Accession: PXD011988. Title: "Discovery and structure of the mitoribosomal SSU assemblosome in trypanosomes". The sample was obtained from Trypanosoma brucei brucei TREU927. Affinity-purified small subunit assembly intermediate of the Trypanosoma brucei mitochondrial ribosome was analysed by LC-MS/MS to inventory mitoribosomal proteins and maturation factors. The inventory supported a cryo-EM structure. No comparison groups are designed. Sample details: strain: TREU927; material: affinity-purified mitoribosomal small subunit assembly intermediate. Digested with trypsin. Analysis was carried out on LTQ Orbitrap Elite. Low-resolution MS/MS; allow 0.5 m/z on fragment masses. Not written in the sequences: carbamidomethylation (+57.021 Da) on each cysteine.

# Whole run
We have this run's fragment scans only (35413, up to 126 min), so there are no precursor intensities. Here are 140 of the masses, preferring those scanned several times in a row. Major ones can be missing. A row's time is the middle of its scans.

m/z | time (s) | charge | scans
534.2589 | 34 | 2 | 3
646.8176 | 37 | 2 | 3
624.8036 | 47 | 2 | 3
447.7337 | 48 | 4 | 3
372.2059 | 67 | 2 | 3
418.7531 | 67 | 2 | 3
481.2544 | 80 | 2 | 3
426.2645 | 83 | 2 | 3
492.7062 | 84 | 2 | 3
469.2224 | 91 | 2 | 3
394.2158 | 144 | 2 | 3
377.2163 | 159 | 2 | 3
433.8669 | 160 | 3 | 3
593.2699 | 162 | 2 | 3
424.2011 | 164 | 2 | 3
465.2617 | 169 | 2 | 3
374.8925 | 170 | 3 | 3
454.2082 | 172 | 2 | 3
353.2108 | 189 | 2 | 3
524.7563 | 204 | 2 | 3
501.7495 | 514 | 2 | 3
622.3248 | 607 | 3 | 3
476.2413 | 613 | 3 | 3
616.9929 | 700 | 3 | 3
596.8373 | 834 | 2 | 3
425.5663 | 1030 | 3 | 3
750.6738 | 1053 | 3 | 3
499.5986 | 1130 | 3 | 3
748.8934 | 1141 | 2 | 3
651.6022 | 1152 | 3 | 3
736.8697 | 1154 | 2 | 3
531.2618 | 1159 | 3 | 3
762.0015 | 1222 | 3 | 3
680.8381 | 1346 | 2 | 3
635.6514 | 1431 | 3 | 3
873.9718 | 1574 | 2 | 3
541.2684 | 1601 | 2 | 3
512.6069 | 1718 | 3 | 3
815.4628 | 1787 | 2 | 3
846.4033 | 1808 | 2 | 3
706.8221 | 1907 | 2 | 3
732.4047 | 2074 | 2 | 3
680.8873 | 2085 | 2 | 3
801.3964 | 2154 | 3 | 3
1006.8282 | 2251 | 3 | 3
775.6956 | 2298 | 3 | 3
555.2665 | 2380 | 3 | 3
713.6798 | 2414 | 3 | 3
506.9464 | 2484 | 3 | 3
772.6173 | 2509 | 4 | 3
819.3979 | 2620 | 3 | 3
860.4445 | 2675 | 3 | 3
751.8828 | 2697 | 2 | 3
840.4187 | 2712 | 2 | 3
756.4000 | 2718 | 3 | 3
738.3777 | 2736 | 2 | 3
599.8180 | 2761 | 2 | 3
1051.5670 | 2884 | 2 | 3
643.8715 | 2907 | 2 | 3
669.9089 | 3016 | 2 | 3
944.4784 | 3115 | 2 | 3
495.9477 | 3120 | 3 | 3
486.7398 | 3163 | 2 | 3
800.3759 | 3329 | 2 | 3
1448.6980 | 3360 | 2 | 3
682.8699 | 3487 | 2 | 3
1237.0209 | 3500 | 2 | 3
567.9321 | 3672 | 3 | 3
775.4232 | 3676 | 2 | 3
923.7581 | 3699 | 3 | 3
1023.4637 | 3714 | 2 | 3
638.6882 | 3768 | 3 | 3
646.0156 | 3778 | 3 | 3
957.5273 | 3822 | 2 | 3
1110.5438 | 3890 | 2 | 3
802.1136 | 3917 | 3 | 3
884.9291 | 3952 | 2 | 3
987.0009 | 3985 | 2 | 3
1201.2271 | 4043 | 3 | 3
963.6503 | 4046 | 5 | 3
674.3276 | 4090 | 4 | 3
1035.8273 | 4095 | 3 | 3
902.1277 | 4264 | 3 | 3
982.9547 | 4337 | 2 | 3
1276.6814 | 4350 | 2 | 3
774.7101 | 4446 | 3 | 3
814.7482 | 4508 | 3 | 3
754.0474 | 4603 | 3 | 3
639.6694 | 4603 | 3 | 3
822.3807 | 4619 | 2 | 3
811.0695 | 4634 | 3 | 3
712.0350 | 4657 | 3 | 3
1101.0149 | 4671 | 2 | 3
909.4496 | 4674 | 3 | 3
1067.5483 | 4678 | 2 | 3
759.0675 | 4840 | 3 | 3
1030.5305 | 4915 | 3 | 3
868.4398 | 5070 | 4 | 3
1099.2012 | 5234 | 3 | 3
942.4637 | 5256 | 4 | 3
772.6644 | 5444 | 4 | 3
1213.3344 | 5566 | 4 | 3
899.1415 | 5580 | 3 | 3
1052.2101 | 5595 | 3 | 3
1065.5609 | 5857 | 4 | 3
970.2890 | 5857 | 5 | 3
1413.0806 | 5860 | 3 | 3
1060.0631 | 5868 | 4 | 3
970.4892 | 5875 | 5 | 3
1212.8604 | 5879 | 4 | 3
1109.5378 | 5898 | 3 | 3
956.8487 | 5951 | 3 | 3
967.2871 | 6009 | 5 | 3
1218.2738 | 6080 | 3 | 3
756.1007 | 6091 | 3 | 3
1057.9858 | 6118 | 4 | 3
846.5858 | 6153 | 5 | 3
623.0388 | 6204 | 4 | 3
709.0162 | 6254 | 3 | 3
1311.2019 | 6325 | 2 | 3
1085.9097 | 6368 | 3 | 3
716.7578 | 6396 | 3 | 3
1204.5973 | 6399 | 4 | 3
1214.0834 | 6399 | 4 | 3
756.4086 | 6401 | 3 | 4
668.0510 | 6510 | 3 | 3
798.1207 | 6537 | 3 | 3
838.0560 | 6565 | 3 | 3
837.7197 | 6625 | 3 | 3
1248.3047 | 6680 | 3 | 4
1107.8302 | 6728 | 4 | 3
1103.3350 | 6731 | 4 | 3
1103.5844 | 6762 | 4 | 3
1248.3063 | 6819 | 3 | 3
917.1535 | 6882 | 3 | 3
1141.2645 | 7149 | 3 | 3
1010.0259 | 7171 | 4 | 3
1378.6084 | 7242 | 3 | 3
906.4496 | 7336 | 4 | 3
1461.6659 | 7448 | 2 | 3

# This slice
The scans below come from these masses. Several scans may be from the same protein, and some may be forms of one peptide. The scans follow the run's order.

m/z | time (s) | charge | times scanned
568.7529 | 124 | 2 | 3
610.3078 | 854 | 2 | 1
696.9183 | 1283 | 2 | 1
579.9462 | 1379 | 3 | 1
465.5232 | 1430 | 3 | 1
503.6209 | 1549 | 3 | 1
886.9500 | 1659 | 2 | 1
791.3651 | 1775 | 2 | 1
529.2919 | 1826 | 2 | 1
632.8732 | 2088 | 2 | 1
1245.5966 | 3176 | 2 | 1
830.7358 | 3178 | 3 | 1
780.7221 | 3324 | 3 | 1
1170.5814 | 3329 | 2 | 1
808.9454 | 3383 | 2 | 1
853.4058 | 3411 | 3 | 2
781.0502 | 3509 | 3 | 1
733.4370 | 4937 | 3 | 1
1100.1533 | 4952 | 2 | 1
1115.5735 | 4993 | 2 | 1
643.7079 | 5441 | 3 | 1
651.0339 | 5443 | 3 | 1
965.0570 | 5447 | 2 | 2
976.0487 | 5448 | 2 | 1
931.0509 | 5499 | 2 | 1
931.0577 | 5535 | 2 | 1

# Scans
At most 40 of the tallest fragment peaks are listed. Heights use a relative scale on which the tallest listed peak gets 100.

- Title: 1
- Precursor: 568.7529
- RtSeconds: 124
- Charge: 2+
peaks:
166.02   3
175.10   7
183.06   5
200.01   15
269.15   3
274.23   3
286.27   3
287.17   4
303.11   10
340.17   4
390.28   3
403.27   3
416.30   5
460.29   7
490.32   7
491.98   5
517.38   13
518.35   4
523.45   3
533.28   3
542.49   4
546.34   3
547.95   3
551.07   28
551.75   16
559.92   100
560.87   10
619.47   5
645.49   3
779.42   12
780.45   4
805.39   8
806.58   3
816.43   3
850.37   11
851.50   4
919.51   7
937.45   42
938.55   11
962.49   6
Assigned peaks: y1 175.10, b2-17 183.06, b2 200.01, b3-18 269.15, y2 274.23, b3 287.17, b4-18 340.17, y6^2 390.28, y3 403.27, y4 490.32, y9^2 533.28, parent-18^2 559.92, y6 779.42, y6 M+1 780.45, y7 850.37, y7 M+1 851.50, y8-18 919.51, y8 937.45, y8 M+1 938.55, b9 962.49
Assignment: AQSACESEVR
Match probability: 0.99
From: Uncharacterized protein (Tb10.389.1520, Q389C1)

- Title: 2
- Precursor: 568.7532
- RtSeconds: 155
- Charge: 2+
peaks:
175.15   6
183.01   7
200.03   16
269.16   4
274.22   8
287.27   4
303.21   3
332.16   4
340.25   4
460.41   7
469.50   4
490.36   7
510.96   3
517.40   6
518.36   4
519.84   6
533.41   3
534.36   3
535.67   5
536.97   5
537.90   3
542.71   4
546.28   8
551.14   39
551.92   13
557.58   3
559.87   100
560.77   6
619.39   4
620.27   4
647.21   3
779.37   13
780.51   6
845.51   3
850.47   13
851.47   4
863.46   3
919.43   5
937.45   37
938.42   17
The same precursor as scan 1. Recurring here: that scan's b3, y1, y2, y4, y6, y7, y8 and y9^2.
Assigned peaks: y1 175.15, b2-17 183.01, b2 200.03, b3-18 269.16, y2 274.22, b3 287.27, b4-18 340.25, y4 490.36, y9^2 533.41, parent-18^2 559.87, y5 619.39, b6 647.21, y6 779.37, y6 M+1 780.51, y7 850.47, y7 M+1 851.47, b8 863.46, y8-18 919.43, y8 937.45, y8 M+1 938.42
Assignment: AQSACESEVR
Match probability: 0.99
From: Uncharacterized protein (Tb10.389.1520, Q389C1)

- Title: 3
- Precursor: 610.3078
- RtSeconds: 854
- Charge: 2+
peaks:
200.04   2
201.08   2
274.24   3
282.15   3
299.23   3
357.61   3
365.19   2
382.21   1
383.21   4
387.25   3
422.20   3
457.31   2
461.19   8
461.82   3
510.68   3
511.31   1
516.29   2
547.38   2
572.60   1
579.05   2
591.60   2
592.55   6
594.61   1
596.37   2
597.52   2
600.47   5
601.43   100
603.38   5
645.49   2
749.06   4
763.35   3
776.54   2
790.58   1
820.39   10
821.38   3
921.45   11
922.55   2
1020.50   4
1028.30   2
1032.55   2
Assigned peaks: y2 274.24, b3-17 282.15, b3 299.23, b4-18 382.21, b4-17 383.21, y3 387.25, y8^2 461.19, y9^2 510.68, y4 516.29, parent-18^2 601.43, y5 603.38, y6 763.35, y7 820.39, y7 M+1 821.38, y8 921.45, y8 M+1 922.55, y9 1020.50
Assignment: QAVTGCSELVR
Match probability: 0.99
From: Uncharacterized protein (Tb10.389.1520, Q389C1)

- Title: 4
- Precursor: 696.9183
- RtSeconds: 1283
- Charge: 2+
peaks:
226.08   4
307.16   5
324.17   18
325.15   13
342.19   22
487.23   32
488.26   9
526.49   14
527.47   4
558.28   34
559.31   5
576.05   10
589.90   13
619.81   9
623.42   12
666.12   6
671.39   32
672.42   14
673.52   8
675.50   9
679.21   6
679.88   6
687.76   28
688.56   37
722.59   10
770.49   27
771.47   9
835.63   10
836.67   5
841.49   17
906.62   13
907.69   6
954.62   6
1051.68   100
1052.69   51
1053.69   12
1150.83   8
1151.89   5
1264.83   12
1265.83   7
Assigned peaks: b2-17 226.08, b3-18 324.17, b3 342.19, y4 487.23, y4 M+1 488.26, y10^2 526.49, y5 558.28, y5 M+1 559.31, y11^2 576.05, b6 623.42, y6 671.39, y6 M+1 672.42, parent-18^2 687.76, b7 722.59, y7 770.49, y7 M+1 771.47, b8 835.63, b8 M+1 836.67, y8 841.49, b9 906.62, b9 M+1 907.69, y9 954.62, y10 1051.68, y10 M+1 1052.69, y11 1150.83, y11 M+1 1151.89, y12 1264.83, y12 M+1 1265.83
Assignment: KNVPLAVLAPQSR
Match probability: 0.99
From: Uncharacterized protein (Tb10.389.1520, Q389C1)

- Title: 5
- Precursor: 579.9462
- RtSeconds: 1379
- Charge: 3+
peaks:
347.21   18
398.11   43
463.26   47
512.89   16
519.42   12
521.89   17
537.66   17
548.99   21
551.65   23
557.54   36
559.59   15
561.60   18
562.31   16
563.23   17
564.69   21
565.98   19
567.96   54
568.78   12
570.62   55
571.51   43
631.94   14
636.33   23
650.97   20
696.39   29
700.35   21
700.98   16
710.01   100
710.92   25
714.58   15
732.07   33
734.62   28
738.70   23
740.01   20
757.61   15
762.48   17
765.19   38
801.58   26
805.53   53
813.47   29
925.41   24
Assigned peaks: y3 347.21, y7^2 463.26, y8^2 512.89, y9^2 563.23, b10^2 631.94, y5 636.33, b11^2 or b6-18 696.39, b6 714.58, b12^2 732.07, y6 765.19, b7 813.47, y7 925.41
Assignment: RITLETVCECEATR
Match probability: 0.99
From: Uncharacterized protein (Tb10.389.1520, Q389C1)

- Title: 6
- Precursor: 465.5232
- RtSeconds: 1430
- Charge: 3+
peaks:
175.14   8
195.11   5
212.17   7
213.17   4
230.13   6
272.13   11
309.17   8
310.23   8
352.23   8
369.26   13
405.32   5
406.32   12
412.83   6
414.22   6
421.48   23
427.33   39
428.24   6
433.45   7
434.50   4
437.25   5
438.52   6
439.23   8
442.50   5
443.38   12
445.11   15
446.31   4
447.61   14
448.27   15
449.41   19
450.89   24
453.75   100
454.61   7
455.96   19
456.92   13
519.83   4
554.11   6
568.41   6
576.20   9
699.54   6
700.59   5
Assigned peaks: none made
Assignment: no peptide assigned

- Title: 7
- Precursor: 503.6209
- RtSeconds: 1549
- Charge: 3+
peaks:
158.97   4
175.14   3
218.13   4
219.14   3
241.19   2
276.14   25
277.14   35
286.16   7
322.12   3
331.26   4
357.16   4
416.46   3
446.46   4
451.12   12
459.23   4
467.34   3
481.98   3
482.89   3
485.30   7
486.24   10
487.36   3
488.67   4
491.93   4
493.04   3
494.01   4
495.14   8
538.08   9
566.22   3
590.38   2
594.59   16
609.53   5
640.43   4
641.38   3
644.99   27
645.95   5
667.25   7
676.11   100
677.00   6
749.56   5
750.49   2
Assigned peaks: b2 158.97, y11^3 or b8-18^2 451.12, y9^2 538.08, y5 590.38, y10^2 594.59, y11^2 676.11
Assignment: SAYLAHYLTLTKK
Match probability: 0.90
From: Uncharacterized protein (Tb10.389.1520, Q389C1)

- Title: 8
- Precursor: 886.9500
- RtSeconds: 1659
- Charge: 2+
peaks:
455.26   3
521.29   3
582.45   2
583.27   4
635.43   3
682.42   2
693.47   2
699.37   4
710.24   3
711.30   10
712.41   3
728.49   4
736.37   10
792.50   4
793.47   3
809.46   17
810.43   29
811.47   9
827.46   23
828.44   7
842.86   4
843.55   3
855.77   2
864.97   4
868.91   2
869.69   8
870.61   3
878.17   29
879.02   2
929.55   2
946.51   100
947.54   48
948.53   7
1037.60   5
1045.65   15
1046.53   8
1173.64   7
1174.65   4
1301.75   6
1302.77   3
Assigned peaks: b4-17 455.26, y4 521.29, b5-18 582.45, b5-17 583.27, y5 635.43, b6-17 711.30, b6-17 M+1 712.41, b6 728.49, y6 736.37, b7-18 809.46, b7-17 810.43, b7-17 M+1 811.47, b7 827.46, b7 M+1 828.44, parent-18^2 878.17, y8-17 929.55, y8 946.51, y8 M+1 947.54, b9 1037.60, y9 1045.65, y9 M+1 1046.53, y10 1173.64, y10 M+1 1174.65, y11 1301.75, y11 M+1 1302.77
Assignment: QTELQQVPITNSCVR
Match probability: 0.99
From: Uncharacterized protein (Tb10.389.1520, Q389C1)

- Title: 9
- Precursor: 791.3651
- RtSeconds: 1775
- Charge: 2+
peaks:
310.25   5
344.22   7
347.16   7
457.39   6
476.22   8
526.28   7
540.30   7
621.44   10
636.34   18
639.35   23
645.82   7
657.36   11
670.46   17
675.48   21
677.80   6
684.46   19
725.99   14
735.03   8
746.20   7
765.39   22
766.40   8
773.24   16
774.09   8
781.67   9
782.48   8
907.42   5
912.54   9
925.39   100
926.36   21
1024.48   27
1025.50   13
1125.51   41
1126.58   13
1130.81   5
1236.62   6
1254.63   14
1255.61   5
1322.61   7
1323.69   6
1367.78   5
Against scan 5, this peptide measures about 156.10 Da lighter. Recurring here: scan 5's y3, y5, y6 and y7. Shifted by that mass: that scan's b7 to 657.36 (b6 here).
Assigned peaks: b3-18 310.25, y3 347.16, b4 457.39, y4 476.22, b5-18 540.30, y5 636.34, b6-18 639.35, b6 657.36, y11-18^2 675.48, y11^2 684.46, y12-18^2 725.99, y12^2 735.03, y6 765.39, y6 M+1 766.40, y7-18 907.42, y7 925.39, y7 M+1 926.36, y8 1024.48, y8 M+1 1025.50, y9 1125.51, y9 M+1 1126.58, y10-18 1236.62, y10 1254.63, y10 M+1 1255.61, y11 1367.78
Assignment: ITLETVCECEATR
Match probability: 0.99
From: Uncharacterized protein (Tb10.389.1520, Q389C1)

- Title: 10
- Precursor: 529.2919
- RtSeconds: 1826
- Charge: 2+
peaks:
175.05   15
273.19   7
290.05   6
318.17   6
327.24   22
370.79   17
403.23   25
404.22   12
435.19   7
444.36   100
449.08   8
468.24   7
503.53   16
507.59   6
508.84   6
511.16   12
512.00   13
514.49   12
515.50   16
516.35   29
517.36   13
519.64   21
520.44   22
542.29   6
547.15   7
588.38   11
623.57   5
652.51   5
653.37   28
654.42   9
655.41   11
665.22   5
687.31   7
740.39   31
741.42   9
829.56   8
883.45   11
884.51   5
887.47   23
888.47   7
Assigned peaks: y1 175.05, y2-17 273.19, y2 290.05, b3 318.17, y5^2 327.24, y6^2 370.79, y3 403.23, y7-18^2 435.19, y7^2 444.36, y4 516.35, y4 M+1 517.36, parent-18^2 520.44, b5 542.29, y5 653.37, y5 M+1 654.42, b6 655.41, y6 740.39, y6 M+1 741.42, b8 883.45, b8 M+1 884.51, y7 887.47, y7 M+1 888.47
Assignment: GIFSHIIDR
Match probability: 0.99
From: Uncharacterized protein (Tb10.389.1520, Q389C1)

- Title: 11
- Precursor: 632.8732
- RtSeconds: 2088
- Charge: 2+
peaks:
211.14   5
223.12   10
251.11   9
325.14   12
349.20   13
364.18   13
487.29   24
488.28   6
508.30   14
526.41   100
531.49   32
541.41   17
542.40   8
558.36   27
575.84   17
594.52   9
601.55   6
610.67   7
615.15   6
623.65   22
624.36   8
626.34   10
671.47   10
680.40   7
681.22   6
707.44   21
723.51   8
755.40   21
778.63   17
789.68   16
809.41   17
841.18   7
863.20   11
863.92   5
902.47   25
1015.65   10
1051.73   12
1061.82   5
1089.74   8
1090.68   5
Relative to scan 4, this peptide measures about 128.09 Da lighter. Recurring here: that scan's y4, y5, y6, y10, y10^2 and y11^2. Moved by the same mass: scan 4's b7 to 594.52 (b6 here), b8 to 707.44 (b7 here), b9 to 778.63 (b8 here).
Assigned peaks: y4 487.29, y4 M+1 488.28, y10^2 526.41, y5-17 541.41, y5 558.36, y11^2 575.84, b6 594.52, y6 671.47, b7 707.44, b8 778.63, y10 1051.73, b11 1090.68
Assignment: NVPLAVLAPQSR
Match probability: 0.99
From: Uncharacterized protein (Tb10.389.1520, Q389C1)

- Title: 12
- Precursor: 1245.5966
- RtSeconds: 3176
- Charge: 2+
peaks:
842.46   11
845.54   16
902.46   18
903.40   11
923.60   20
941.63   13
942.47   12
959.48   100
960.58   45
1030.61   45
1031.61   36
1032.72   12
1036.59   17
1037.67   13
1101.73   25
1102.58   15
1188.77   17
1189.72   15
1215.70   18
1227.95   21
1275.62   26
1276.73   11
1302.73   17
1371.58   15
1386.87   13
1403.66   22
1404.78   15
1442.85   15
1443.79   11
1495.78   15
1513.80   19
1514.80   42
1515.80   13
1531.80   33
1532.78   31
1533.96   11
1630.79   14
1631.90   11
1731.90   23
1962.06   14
Assigned peaks: b8-18 842.46, y7 845.54, y8 902.46, y8 M+1 903.40, b9-18 941.63, y9 or b9 959.48, y10 1030.61, y10 M+1 1031.61, y11 1101.73, y11 M+1 1102.58, y12 1188.77, y12 M+1 1189.72, b11 1215.70, y13 1275.62, y13 M+1 1276.73, b12 1302.73, b13-18 1371.58, y14 1403.66, y14 M+1 1404.78, b14-18 1442.85, b15-18 or y15-18 1513.80, b15-17 or y15-17 1514.80, y15 1531.80, y15 M+1 1532.78, y16 1630.79, y16 M+1 1631.90, y17 1731.90, y19 1962.06
Assignment: SIAAWTETVQQSSAAGGPLMQNDK
Match probability: 0.99
From: Uncharacterized protein (Tb10.389.1520, Q389C1)

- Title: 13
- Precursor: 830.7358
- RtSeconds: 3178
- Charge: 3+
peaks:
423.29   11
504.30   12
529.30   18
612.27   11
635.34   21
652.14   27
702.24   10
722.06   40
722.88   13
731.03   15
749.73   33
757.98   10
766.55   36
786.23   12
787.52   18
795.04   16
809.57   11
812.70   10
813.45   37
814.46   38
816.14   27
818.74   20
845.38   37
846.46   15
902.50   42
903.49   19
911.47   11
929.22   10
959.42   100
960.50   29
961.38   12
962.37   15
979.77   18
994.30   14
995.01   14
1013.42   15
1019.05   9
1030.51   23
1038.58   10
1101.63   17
Same neutral mass as scan 12, at another charge and at about the same time. The peaks in common include scan 12's y7, y8, y10 and y11.
Assigned peaks: y7^2 423.29, y4 504.30, b5 529.30, b6-18 612.27, y5 635.34, b12^2 652.14, y14^2 702.24, b14-18^2 722.06, b14^2 731.03, y15^2 or b15^2 766.55, b16^2 795.04, b17-18^2 814.46, y16^2 816.14, y7 845.38, y7 M+1 846.46, y8 902.50, y8 M+1 903.49, y9 or b9 959.42, b20^2 994.30, y10 1030.51, y11 1101.63
Assignment: SIAAWTETVQQSSAAGGPLMQNDK
Match probability: 0.90
From: Uncharacterized protein (Tb10.389.1520, Q389C1)

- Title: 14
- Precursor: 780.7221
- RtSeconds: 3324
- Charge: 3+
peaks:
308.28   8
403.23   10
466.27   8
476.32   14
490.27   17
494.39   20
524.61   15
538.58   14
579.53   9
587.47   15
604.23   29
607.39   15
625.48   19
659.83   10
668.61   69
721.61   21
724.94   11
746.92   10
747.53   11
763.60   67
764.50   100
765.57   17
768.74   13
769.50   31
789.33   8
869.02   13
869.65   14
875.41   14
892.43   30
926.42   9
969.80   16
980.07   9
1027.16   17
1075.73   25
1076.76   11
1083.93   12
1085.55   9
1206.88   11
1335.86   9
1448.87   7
Assigned peaks: y3 403.23, y4 490.27, b10^2 538.58, y5 604.23, b12^2 668.61, b13^2 724.94, y6 764.50, y6 M+1 765.57, b14^2 789.33, b15^2 869.02, y7-17 875.41, y7 892.43, b16^2 926.42, b17^2 969.80, b10 1075.73, b10 M+1 1076.76, b19^2 1083.93, y18^2 1085.55, b11 1206.88, b12 1335.86, b13 1448.87
Assignment: VAVLNSLHQLMELQCNSNNR
Match probability: 0.99
From: Uncharacterized protein (Tb10.389.1520, Q389C1)

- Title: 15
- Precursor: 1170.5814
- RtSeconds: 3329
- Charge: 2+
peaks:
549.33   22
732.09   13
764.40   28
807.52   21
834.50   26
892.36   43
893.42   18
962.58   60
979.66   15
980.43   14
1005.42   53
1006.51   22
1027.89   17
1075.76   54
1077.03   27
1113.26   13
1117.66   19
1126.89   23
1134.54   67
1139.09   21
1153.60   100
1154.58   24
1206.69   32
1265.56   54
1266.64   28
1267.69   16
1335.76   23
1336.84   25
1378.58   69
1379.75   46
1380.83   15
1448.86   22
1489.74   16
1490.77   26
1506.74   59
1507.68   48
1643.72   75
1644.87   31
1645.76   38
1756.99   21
Same neutral mass as scan 14, in a different charge state and at about the same time. Shared peaks include that scan's b10, b11, b12, b13, y6 and y7.
Assigned peaks: y6 764.40, b8 834.50, y7 892.36, y7 M+1 893.42, b9 962.58, y16^2 979.66, y8 1005.42, y8 M+1 1006.51, b10 1075.76, y9 1134.54, b11 1206.69, y10 1265.56, y10 M+1 1266.64, b12 1335.76, y11 1378.58, y11 M+1 1379.75, b13 1448.86, y12-17 1489.74, y12 1506.74, y12 M+1 1507.68, y13 1643.72, y13 M+1 1644.87, y14 1756.99
Assignment: VAVLNSLHQLMELQCNSNNR
Match probability: 0.99
From: Uncharacterized protein (Tb10.389.1520, Q389C1)

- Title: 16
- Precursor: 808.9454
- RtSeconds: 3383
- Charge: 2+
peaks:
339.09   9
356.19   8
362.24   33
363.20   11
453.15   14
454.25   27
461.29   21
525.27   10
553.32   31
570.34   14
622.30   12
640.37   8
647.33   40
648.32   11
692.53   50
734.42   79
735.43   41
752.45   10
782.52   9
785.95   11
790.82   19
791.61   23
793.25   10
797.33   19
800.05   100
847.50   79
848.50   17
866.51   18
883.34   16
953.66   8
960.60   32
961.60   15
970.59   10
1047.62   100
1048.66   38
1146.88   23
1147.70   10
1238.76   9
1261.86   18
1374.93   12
Assigned peaks: b3-17 339.09, b3 356.19, y3 362.24, y3 M+1 363.20, b4-18 453.15, b4-17 454.25, y4 461.29, b5-17 553.32, b5 570.34, b6-17 640.37, y6 647.33, y6 M+1 648.32, y7 734.42, y7 M+1 735.43, b7-18 752.45, parent-18^2 800.05, y8 847.50, y8 M+1 848.50, b8-17 866.51, y9 960.60, y9 M+1 961.60, b9 970.59, y10 1047.62, y10 M+1 1048.66, y11 1146.88, y11 M+1 1147.70, b12-17 1238.76, y12 1261.86, y13 1374.93
Assignment: QNLDVSLLSSVVSQK
Match probability: 0.99
From: Uncharacterized protein (Tb10.389.1520, Q389C1)

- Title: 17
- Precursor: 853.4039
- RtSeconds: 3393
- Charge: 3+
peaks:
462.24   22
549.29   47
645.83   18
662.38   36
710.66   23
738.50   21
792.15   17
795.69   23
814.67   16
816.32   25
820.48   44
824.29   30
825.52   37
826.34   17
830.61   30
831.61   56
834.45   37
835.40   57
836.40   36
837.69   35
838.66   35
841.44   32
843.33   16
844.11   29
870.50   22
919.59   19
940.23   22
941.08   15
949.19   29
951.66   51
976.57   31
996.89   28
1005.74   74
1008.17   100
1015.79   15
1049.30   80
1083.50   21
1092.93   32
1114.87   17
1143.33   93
Assigned peaks: y4 462.24, y5 549.29, y6 662.38, b14^2 792.15, y21^3 795.69, b15^2 820.48, b8 843.33, y8 919.59, b17-18^2 940.23, b17^2 949.19, y16^2 951.66, y9 976.57, b18^2 1005.74, y17^2 1008.17, b19^2 1049.30, b20-18^2 1083.50, b20^2 1092.93, y19^2 1114.87, y20^2 1143.33
Assignment: SSVGNVLWWHESAEGAWLSSNNK
Match probability: 0.99
From: Uncharacterized protein (Tb10.389.1520, Q389C1)

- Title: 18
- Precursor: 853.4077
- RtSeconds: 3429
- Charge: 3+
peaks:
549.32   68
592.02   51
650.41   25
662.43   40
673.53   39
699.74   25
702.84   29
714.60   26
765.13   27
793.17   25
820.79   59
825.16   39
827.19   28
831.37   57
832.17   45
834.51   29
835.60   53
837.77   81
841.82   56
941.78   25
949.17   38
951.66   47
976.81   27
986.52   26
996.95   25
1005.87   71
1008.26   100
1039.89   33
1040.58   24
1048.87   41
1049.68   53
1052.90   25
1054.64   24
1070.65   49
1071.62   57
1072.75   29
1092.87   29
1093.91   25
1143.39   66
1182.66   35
Same precursor as scan 17. Recurring here: scan 17's b18^2, b19^2, b20^2, y5, y6, y16^2, y17^2 and y20^2.
Assigned peaks: y5 549.32, y6 662.43, b15^2 820.79, b17^2 949.17, y16^2 951.66, b18-17^2 or b18-18^2 996.95, b18^2 1005.87, y17^2 1008.26, b19^2 1048.87, b20^2 1092.87, y20^2 1143.39
Assignment: SSVGNVLWWHESAEGAWLSSNNK
Match probability: 0.90
From: Uncharacterized protein (Tb10.389.1520, Q389C1)

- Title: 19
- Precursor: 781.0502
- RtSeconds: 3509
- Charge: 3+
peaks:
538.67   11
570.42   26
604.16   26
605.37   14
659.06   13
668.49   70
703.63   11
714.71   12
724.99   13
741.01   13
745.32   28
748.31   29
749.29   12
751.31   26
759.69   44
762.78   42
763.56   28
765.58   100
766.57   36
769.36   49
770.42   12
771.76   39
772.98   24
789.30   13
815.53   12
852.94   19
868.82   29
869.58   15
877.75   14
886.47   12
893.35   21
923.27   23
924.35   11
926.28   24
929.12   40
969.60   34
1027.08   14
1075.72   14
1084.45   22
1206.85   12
Assigned peaks: b10^2 538.67, b11^2 604.16, b12^2 668.49, b13^2 724.99, y6-17 or y19^3 748.31, y6 765.58, y6 M+1 766.57, b14^2 789.30, y7 893.35, y15^2 923.27, b16^2 926.28, b17^2 969.60, b18^2 1027.08, b10 1075.72, b19^2 1084.45, b11 1206.85
Assignment: VAVLNSLHQLMELQCNSN[+0.9840]NR
Match probability: 0.40
Other candidates: VAVLNSLHQLMELQCNSNN[+0.9840]R (0.20); VAVLNSLHQLMELQCNSNNR[+0.9840] (0.15); VAVLNSLHQLMELQCN[+0.9840]SNNR (0.15)
From: Uncharacterized protein (Tb10.389.1520, Q389C1)

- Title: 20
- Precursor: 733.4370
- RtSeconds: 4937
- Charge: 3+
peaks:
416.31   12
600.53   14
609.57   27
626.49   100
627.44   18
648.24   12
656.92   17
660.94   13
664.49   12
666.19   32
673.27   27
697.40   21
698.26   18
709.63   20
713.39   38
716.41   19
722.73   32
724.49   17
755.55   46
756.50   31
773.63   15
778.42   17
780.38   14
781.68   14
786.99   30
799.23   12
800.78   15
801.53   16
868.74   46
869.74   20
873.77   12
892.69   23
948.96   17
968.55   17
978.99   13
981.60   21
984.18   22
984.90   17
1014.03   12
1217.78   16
Assigned peaks: y4 416.31, b11^2 609.57, y6 626.49, y6 M+1 627.44, b12-18^2 656.92, b6-18 664.49, b12^2 666.19, y13^2 709.63, b13^2 722.73, y7 755.55, b7 781.68, b14^2 786.99, y8 868.74, y8 M+1 869.74, b17^2 948.96, y9 981.60, b18^2 984.18, b11 1217.78
Assignment: IRGLELVTTSFLLEPLLAGR
Match probability: 0.90
From: Uncharacterized protein (Tb10.389.1520, Q389C1)

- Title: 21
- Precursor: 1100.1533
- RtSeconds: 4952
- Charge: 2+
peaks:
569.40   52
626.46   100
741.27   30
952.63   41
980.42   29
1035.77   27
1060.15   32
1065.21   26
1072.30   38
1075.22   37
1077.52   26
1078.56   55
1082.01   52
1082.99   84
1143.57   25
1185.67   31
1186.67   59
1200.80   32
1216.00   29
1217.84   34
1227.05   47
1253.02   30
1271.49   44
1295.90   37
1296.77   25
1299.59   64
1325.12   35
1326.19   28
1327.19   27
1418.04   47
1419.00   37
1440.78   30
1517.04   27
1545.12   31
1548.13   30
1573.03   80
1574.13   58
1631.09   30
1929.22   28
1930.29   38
Assigned peaks: b5 569.40, y6 626.46, b11-17 1200.80, y11 1216.00, b11 1217.84, y13 1418.04, y13 M+1 1419.00, y14 1517.04, b14 1573.03, b14 M+1 1574.13, y18 1929.22, y18 M+1 1930.29
Assignment: IRGLELVTTSFLLEPLLAGR isolated at M+1
Match probability: 0.90
From: Uncharacterized protein (Tb10.389.1520, Q389C1)

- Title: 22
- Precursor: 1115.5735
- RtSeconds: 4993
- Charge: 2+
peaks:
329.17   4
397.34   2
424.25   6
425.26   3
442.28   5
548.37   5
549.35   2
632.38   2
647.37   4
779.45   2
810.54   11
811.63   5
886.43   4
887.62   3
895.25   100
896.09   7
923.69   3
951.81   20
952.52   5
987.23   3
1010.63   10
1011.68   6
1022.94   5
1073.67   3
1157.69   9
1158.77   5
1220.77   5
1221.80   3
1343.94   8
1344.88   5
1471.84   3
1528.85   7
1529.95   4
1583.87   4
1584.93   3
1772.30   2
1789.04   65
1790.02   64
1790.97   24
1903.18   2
Assigned peaks: b4 329.17, b5-18 424.25, b5 442.28, y4 548.37, y4 M+1 549.35, y5 647.37, y6 810.54, y6 M+1 811.63, y14^2 895.25, y7 923.69, y15^2 951.81, y16^2 987.23, y8 1010.63, y8 M+1 1011.68, b10 1073.67, y9 1157.69, y9 M+1 1158.77, b11 1220.77, b11 M+1 1221.80, y10 1343.94, y10 M+1 1344.88, y11 1471.84, y12 1528.85, y12 M+1 1529.95, b14 1583.87, b14 M+1 1584.93, y14 1789.04, y14 M+1 1790.02
Assignment: SVAAIPYGQWFSLYVQCLK
Match probability: 0.99
From: Uncharacterized protein (Tb10.389.1520, Q389C1)

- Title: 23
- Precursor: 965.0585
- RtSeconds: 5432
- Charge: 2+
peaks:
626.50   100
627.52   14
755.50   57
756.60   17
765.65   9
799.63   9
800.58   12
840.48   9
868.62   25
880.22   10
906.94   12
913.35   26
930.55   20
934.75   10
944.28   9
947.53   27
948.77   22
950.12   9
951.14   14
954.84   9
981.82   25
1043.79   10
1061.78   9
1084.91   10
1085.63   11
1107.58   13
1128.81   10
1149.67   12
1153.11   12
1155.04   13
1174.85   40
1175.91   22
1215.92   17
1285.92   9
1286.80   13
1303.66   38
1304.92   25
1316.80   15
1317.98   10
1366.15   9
Relative to scan 20, this peptide measures about 269.19 Da lighter. Shared peaks include that scan's y6, y7, y8 and y9.
Assigned peaks: y6 626.50, y6 M+1 627.52, y7 755.50, y7 M+1 756.60, y8 868.62, y16^2 880.22, b9-18 930.55, y9 981.82, b10-18 1043.79, b10 1061.78, y10 1128.81, b11 1174.85, b11 M+1 1175.91, y11 1215.92, b12-18 1285.92, b12 1303.66, y12 1316.80, y12 M+1 1317.98
Assignment: GLELVTTSFLLEPLLAGR
Match probability: 0.90
From: Uncharacterized protein (Tb10.389.1520, Q389C1)

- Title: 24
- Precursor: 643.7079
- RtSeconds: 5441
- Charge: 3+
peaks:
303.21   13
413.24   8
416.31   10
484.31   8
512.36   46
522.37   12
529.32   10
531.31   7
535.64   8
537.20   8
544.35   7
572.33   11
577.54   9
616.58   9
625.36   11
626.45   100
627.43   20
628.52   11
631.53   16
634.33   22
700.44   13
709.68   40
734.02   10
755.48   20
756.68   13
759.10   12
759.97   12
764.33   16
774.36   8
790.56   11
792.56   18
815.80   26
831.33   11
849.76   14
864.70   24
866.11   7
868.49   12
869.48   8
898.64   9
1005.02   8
The same neutral mass as scan 23, in a different charge state and at about the same time. Recurring here: that scan's y6, y7 and y8.
Assigned peaks: y3 303.21, b4 413.24, y4 416.31, a5 484.31, b5 512.36, b10-18^2 522.37, y5 529.32, b10^2 531.31, y6 626.45, y6 M+1 627.43, y13^2 709.68, y7 755.48, y14^2 759.10, y15^2 815.80, b16^2 849.76, y8 868.49, y8 M+1 869.48
Assignment: GLELVTTSFLLEPLLAGR
Match probability: 0.99
From: Uncharacterized protein (Tb10.389.1520, Q389C1)

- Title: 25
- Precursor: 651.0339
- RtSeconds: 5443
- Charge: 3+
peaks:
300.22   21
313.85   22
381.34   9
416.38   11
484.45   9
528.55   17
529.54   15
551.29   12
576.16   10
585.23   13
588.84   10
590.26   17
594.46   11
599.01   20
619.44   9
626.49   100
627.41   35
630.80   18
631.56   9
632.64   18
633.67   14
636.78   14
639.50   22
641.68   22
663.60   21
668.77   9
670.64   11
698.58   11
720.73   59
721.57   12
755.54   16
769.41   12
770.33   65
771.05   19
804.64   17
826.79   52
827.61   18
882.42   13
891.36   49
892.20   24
Relative to scan 24, the neutral mass is about 21.98 Da heavier. The peaks in common include that scan's y4 and y6. Shifted by that mass, divided by the ion's charge: that scan's y13^2 to 720.73, y14^2 to 770.33, y15^2 to 826.79.
Assigned peaks: b3 300.22, y6^2 313.85, y4 416.38, y10^2 576.16, y11^2 619.44, y6 626.49, y6 M+1 627.41, b12^2 663.60, y13^2 720.73, y14^2 770.33, y15^2 826.79, y16^2 891.36
Assignment: GLELVTTSFLLEPLLAGR plus a sodium ion in place of a proton (+21.982 Da), site not determined
Match probability: 0.90
From: Uncharacterized protein (Tb10.389.1520, Q389C1)

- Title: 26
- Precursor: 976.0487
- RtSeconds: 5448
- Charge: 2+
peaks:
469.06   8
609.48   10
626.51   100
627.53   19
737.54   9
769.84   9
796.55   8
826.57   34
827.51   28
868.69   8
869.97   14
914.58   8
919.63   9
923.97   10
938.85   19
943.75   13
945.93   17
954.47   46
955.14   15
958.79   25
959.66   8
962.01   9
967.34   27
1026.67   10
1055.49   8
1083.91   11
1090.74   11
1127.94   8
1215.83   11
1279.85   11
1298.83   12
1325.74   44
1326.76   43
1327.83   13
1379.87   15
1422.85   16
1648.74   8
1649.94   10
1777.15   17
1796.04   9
Assigned peaks: none made
Assignment: no reliable match

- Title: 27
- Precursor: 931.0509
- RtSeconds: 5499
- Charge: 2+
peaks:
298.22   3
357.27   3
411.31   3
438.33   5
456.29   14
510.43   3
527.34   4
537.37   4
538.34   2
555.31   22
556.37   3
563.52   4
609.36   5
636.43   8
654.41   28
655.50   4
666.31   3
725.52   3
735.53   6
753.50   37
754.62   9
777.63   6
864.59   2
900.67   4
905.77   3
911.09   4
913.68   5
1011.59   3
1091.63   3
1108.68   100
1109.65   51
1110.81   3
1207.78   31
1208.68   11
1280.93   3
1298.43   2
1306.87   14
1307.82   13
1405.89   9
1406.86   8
Assigned peaks: b4 357.27, b5-18 438.33, b5 456.29, a6 527.34, b6-18 537.37, b6 555.31, b6 M+1 556.37, y4 563.52, b7-18 636.43, b7 654.41, b7 M+1 655.50, a8 725.52, b8-18 735.53, b8 753.50, b8 M+1 754.62, y6 777.63, y7 864.59, y8 1011.59, y9-17 1091.63, y9 1108.68, y9 M+1 1109.65, y10 1207.78, y10 M+1 1208.68, b13-18 1280.93, y11 1306.87, y11 M+1 1307.82, y12 1405.89, y12 M+1 1406.86
Assignment: SGVLVVVVPFSTLFQLR
Match probability: 0.99
From: Uncharacterized protein (Tb10.389.1520, Q389C1)

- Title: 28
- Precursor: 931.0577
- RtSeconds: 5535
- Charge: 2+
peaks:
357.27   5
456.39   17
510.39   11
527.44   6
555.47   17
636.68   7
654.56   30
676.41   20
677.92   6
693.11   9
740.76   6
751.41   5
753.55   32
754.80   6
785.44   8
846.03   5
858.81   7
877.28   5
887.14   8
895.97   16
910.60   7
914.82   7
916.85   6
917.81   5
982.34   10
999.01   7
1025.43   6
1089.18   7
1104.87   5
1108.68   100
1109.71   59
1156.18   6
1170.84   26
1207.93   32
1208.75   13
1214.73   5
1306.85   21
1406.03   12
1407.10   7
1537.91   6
The same precursor as scan 27. The peaks in common include that scan's b5, b6, b7, b8, y9, y10, y11 and y12.
Assigned peaks: b4 357.27, b5 456.39, a6 527.44, b6 555.47, b7 654.56, y5 676.41, b8 753.55, y9 1108.68, y9 M+1 1109.71, y10 1207.93, y10 M+1 1208.75, y11 1306.85, y12 1406.03, y12 M+1 1407.10
Assignment: SGVLVVVVPFSTLFQLR
Match probability: 0.90
From: Uncharacterized protein (Tb10.389.1520, Q389C1)

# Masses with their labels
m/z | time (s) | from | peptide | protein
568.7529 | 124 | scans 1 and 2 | AQSACESEVR | Uncharacterized protein (Q389C1)
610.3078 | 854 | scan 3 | QAVTGCSELVR | Uncharacterized protein (Q389C1)
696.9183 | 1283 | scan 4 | KNVPLAVLAPQSR | Uncharacterized protein (Q389C1)
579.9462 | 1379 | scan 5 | RITLETVCECEATR | Uncharacterized protein (Q389C1)
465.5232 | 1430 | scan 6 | unknown | -
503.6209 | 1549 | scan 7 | SAYLAHYLTLTKK | Uncharacterized protein (Q389C1)
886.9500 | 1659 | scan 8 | QTELQQVPITNSCVR | Uncharacterized protein (Q389C1)
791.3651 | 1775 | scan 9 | ITLETVCECEATR | Uncharacterized protein (Q389C1)
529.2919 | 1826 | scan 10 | GIFSHIIDR | Uncharacterized protein (Q389C1)
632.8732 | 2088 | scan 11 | NVPLAVLAPQSR | Uncharacterized protein (Q389C1)
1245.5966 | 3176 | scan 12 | SIAAWTETVQQSSAAGGPLMQNDK | Uncharacterized protein (Q389C1)
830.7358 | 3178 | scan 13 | SIAAWTETVQQSSAAGGPLMQNDK | Uncharacterized protein (Q389C1)
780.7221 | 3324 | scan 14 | VAVLNSLHQLMELQCNSNNR | Uncharacterized protein (Q389C1)
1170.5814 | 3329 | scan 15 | VAVLNSLHQLMELQCNSNNR | Uncharacterized protein (Q389C1)
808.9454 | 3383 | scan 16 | QNLDVSLLSSVVSQK | Uncharacterized protein (Q389C1)
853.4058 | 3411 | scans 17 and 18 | SSVGNVLWWHESAEGAWLSSNNK | Uncharacterized protein (Q389C1)
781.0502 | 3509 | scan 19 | VAVLNSLHQLMELQCNSN[+0.9840]NR (site uncertain) | Uncharacterized protein (Q389C1)
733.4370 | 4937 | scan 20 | IRGLELVTTSFLLEPLLAGR | Uncharacterized protein (Q389C1)
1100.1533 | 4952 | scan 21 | IRGLELVTTSFLLEPLLAGR isolated at M+1 | Uncharacterized protein (Q389C1)
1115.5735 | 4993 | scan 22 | SVAAIPYGQWFSLYVQCLK | Uncharacterized protein (Q389C1)
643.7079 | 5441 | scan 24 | GLELVTTSFLLEPLLAGR | Uncharacterized protein (Q389C1)
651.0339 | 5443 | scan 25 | GLELVTTSFLLEPLLAGR + a sodium ion in place of a proton (+21.982 Da) (site open) | Uncharacterized protein (Q389C1)
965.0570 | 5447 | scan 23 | GLELVTTSFLLEPLLAGR | Uncharacterized protein (Q389C1)
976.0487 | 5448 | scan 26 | unknown | -
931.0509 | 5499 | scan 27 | SGVLVVVVPFSTLFQLR | Uncharacterized protein (Q389C1)
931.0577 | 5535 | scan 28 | SGVLVVVVPFSTLFQLR | Uncharacterized protein (Q389C1)

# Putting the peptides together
- Scans 1, 2, 3, 4, 5, 7, 8, 9, 10, 11, 12, 13, 14, 15, 16, 17, 18, 19, 20, 21, 22, 23, 24, 25, 27 and 28: 17 peptides of Uncharacterized protein (Tb10.389.1520, Q389C1). These scans cover residues 4-12, 20-38, 58-72, 91-157, 167-183, 214-233, 268-331 and 344-354 of its 369 residues.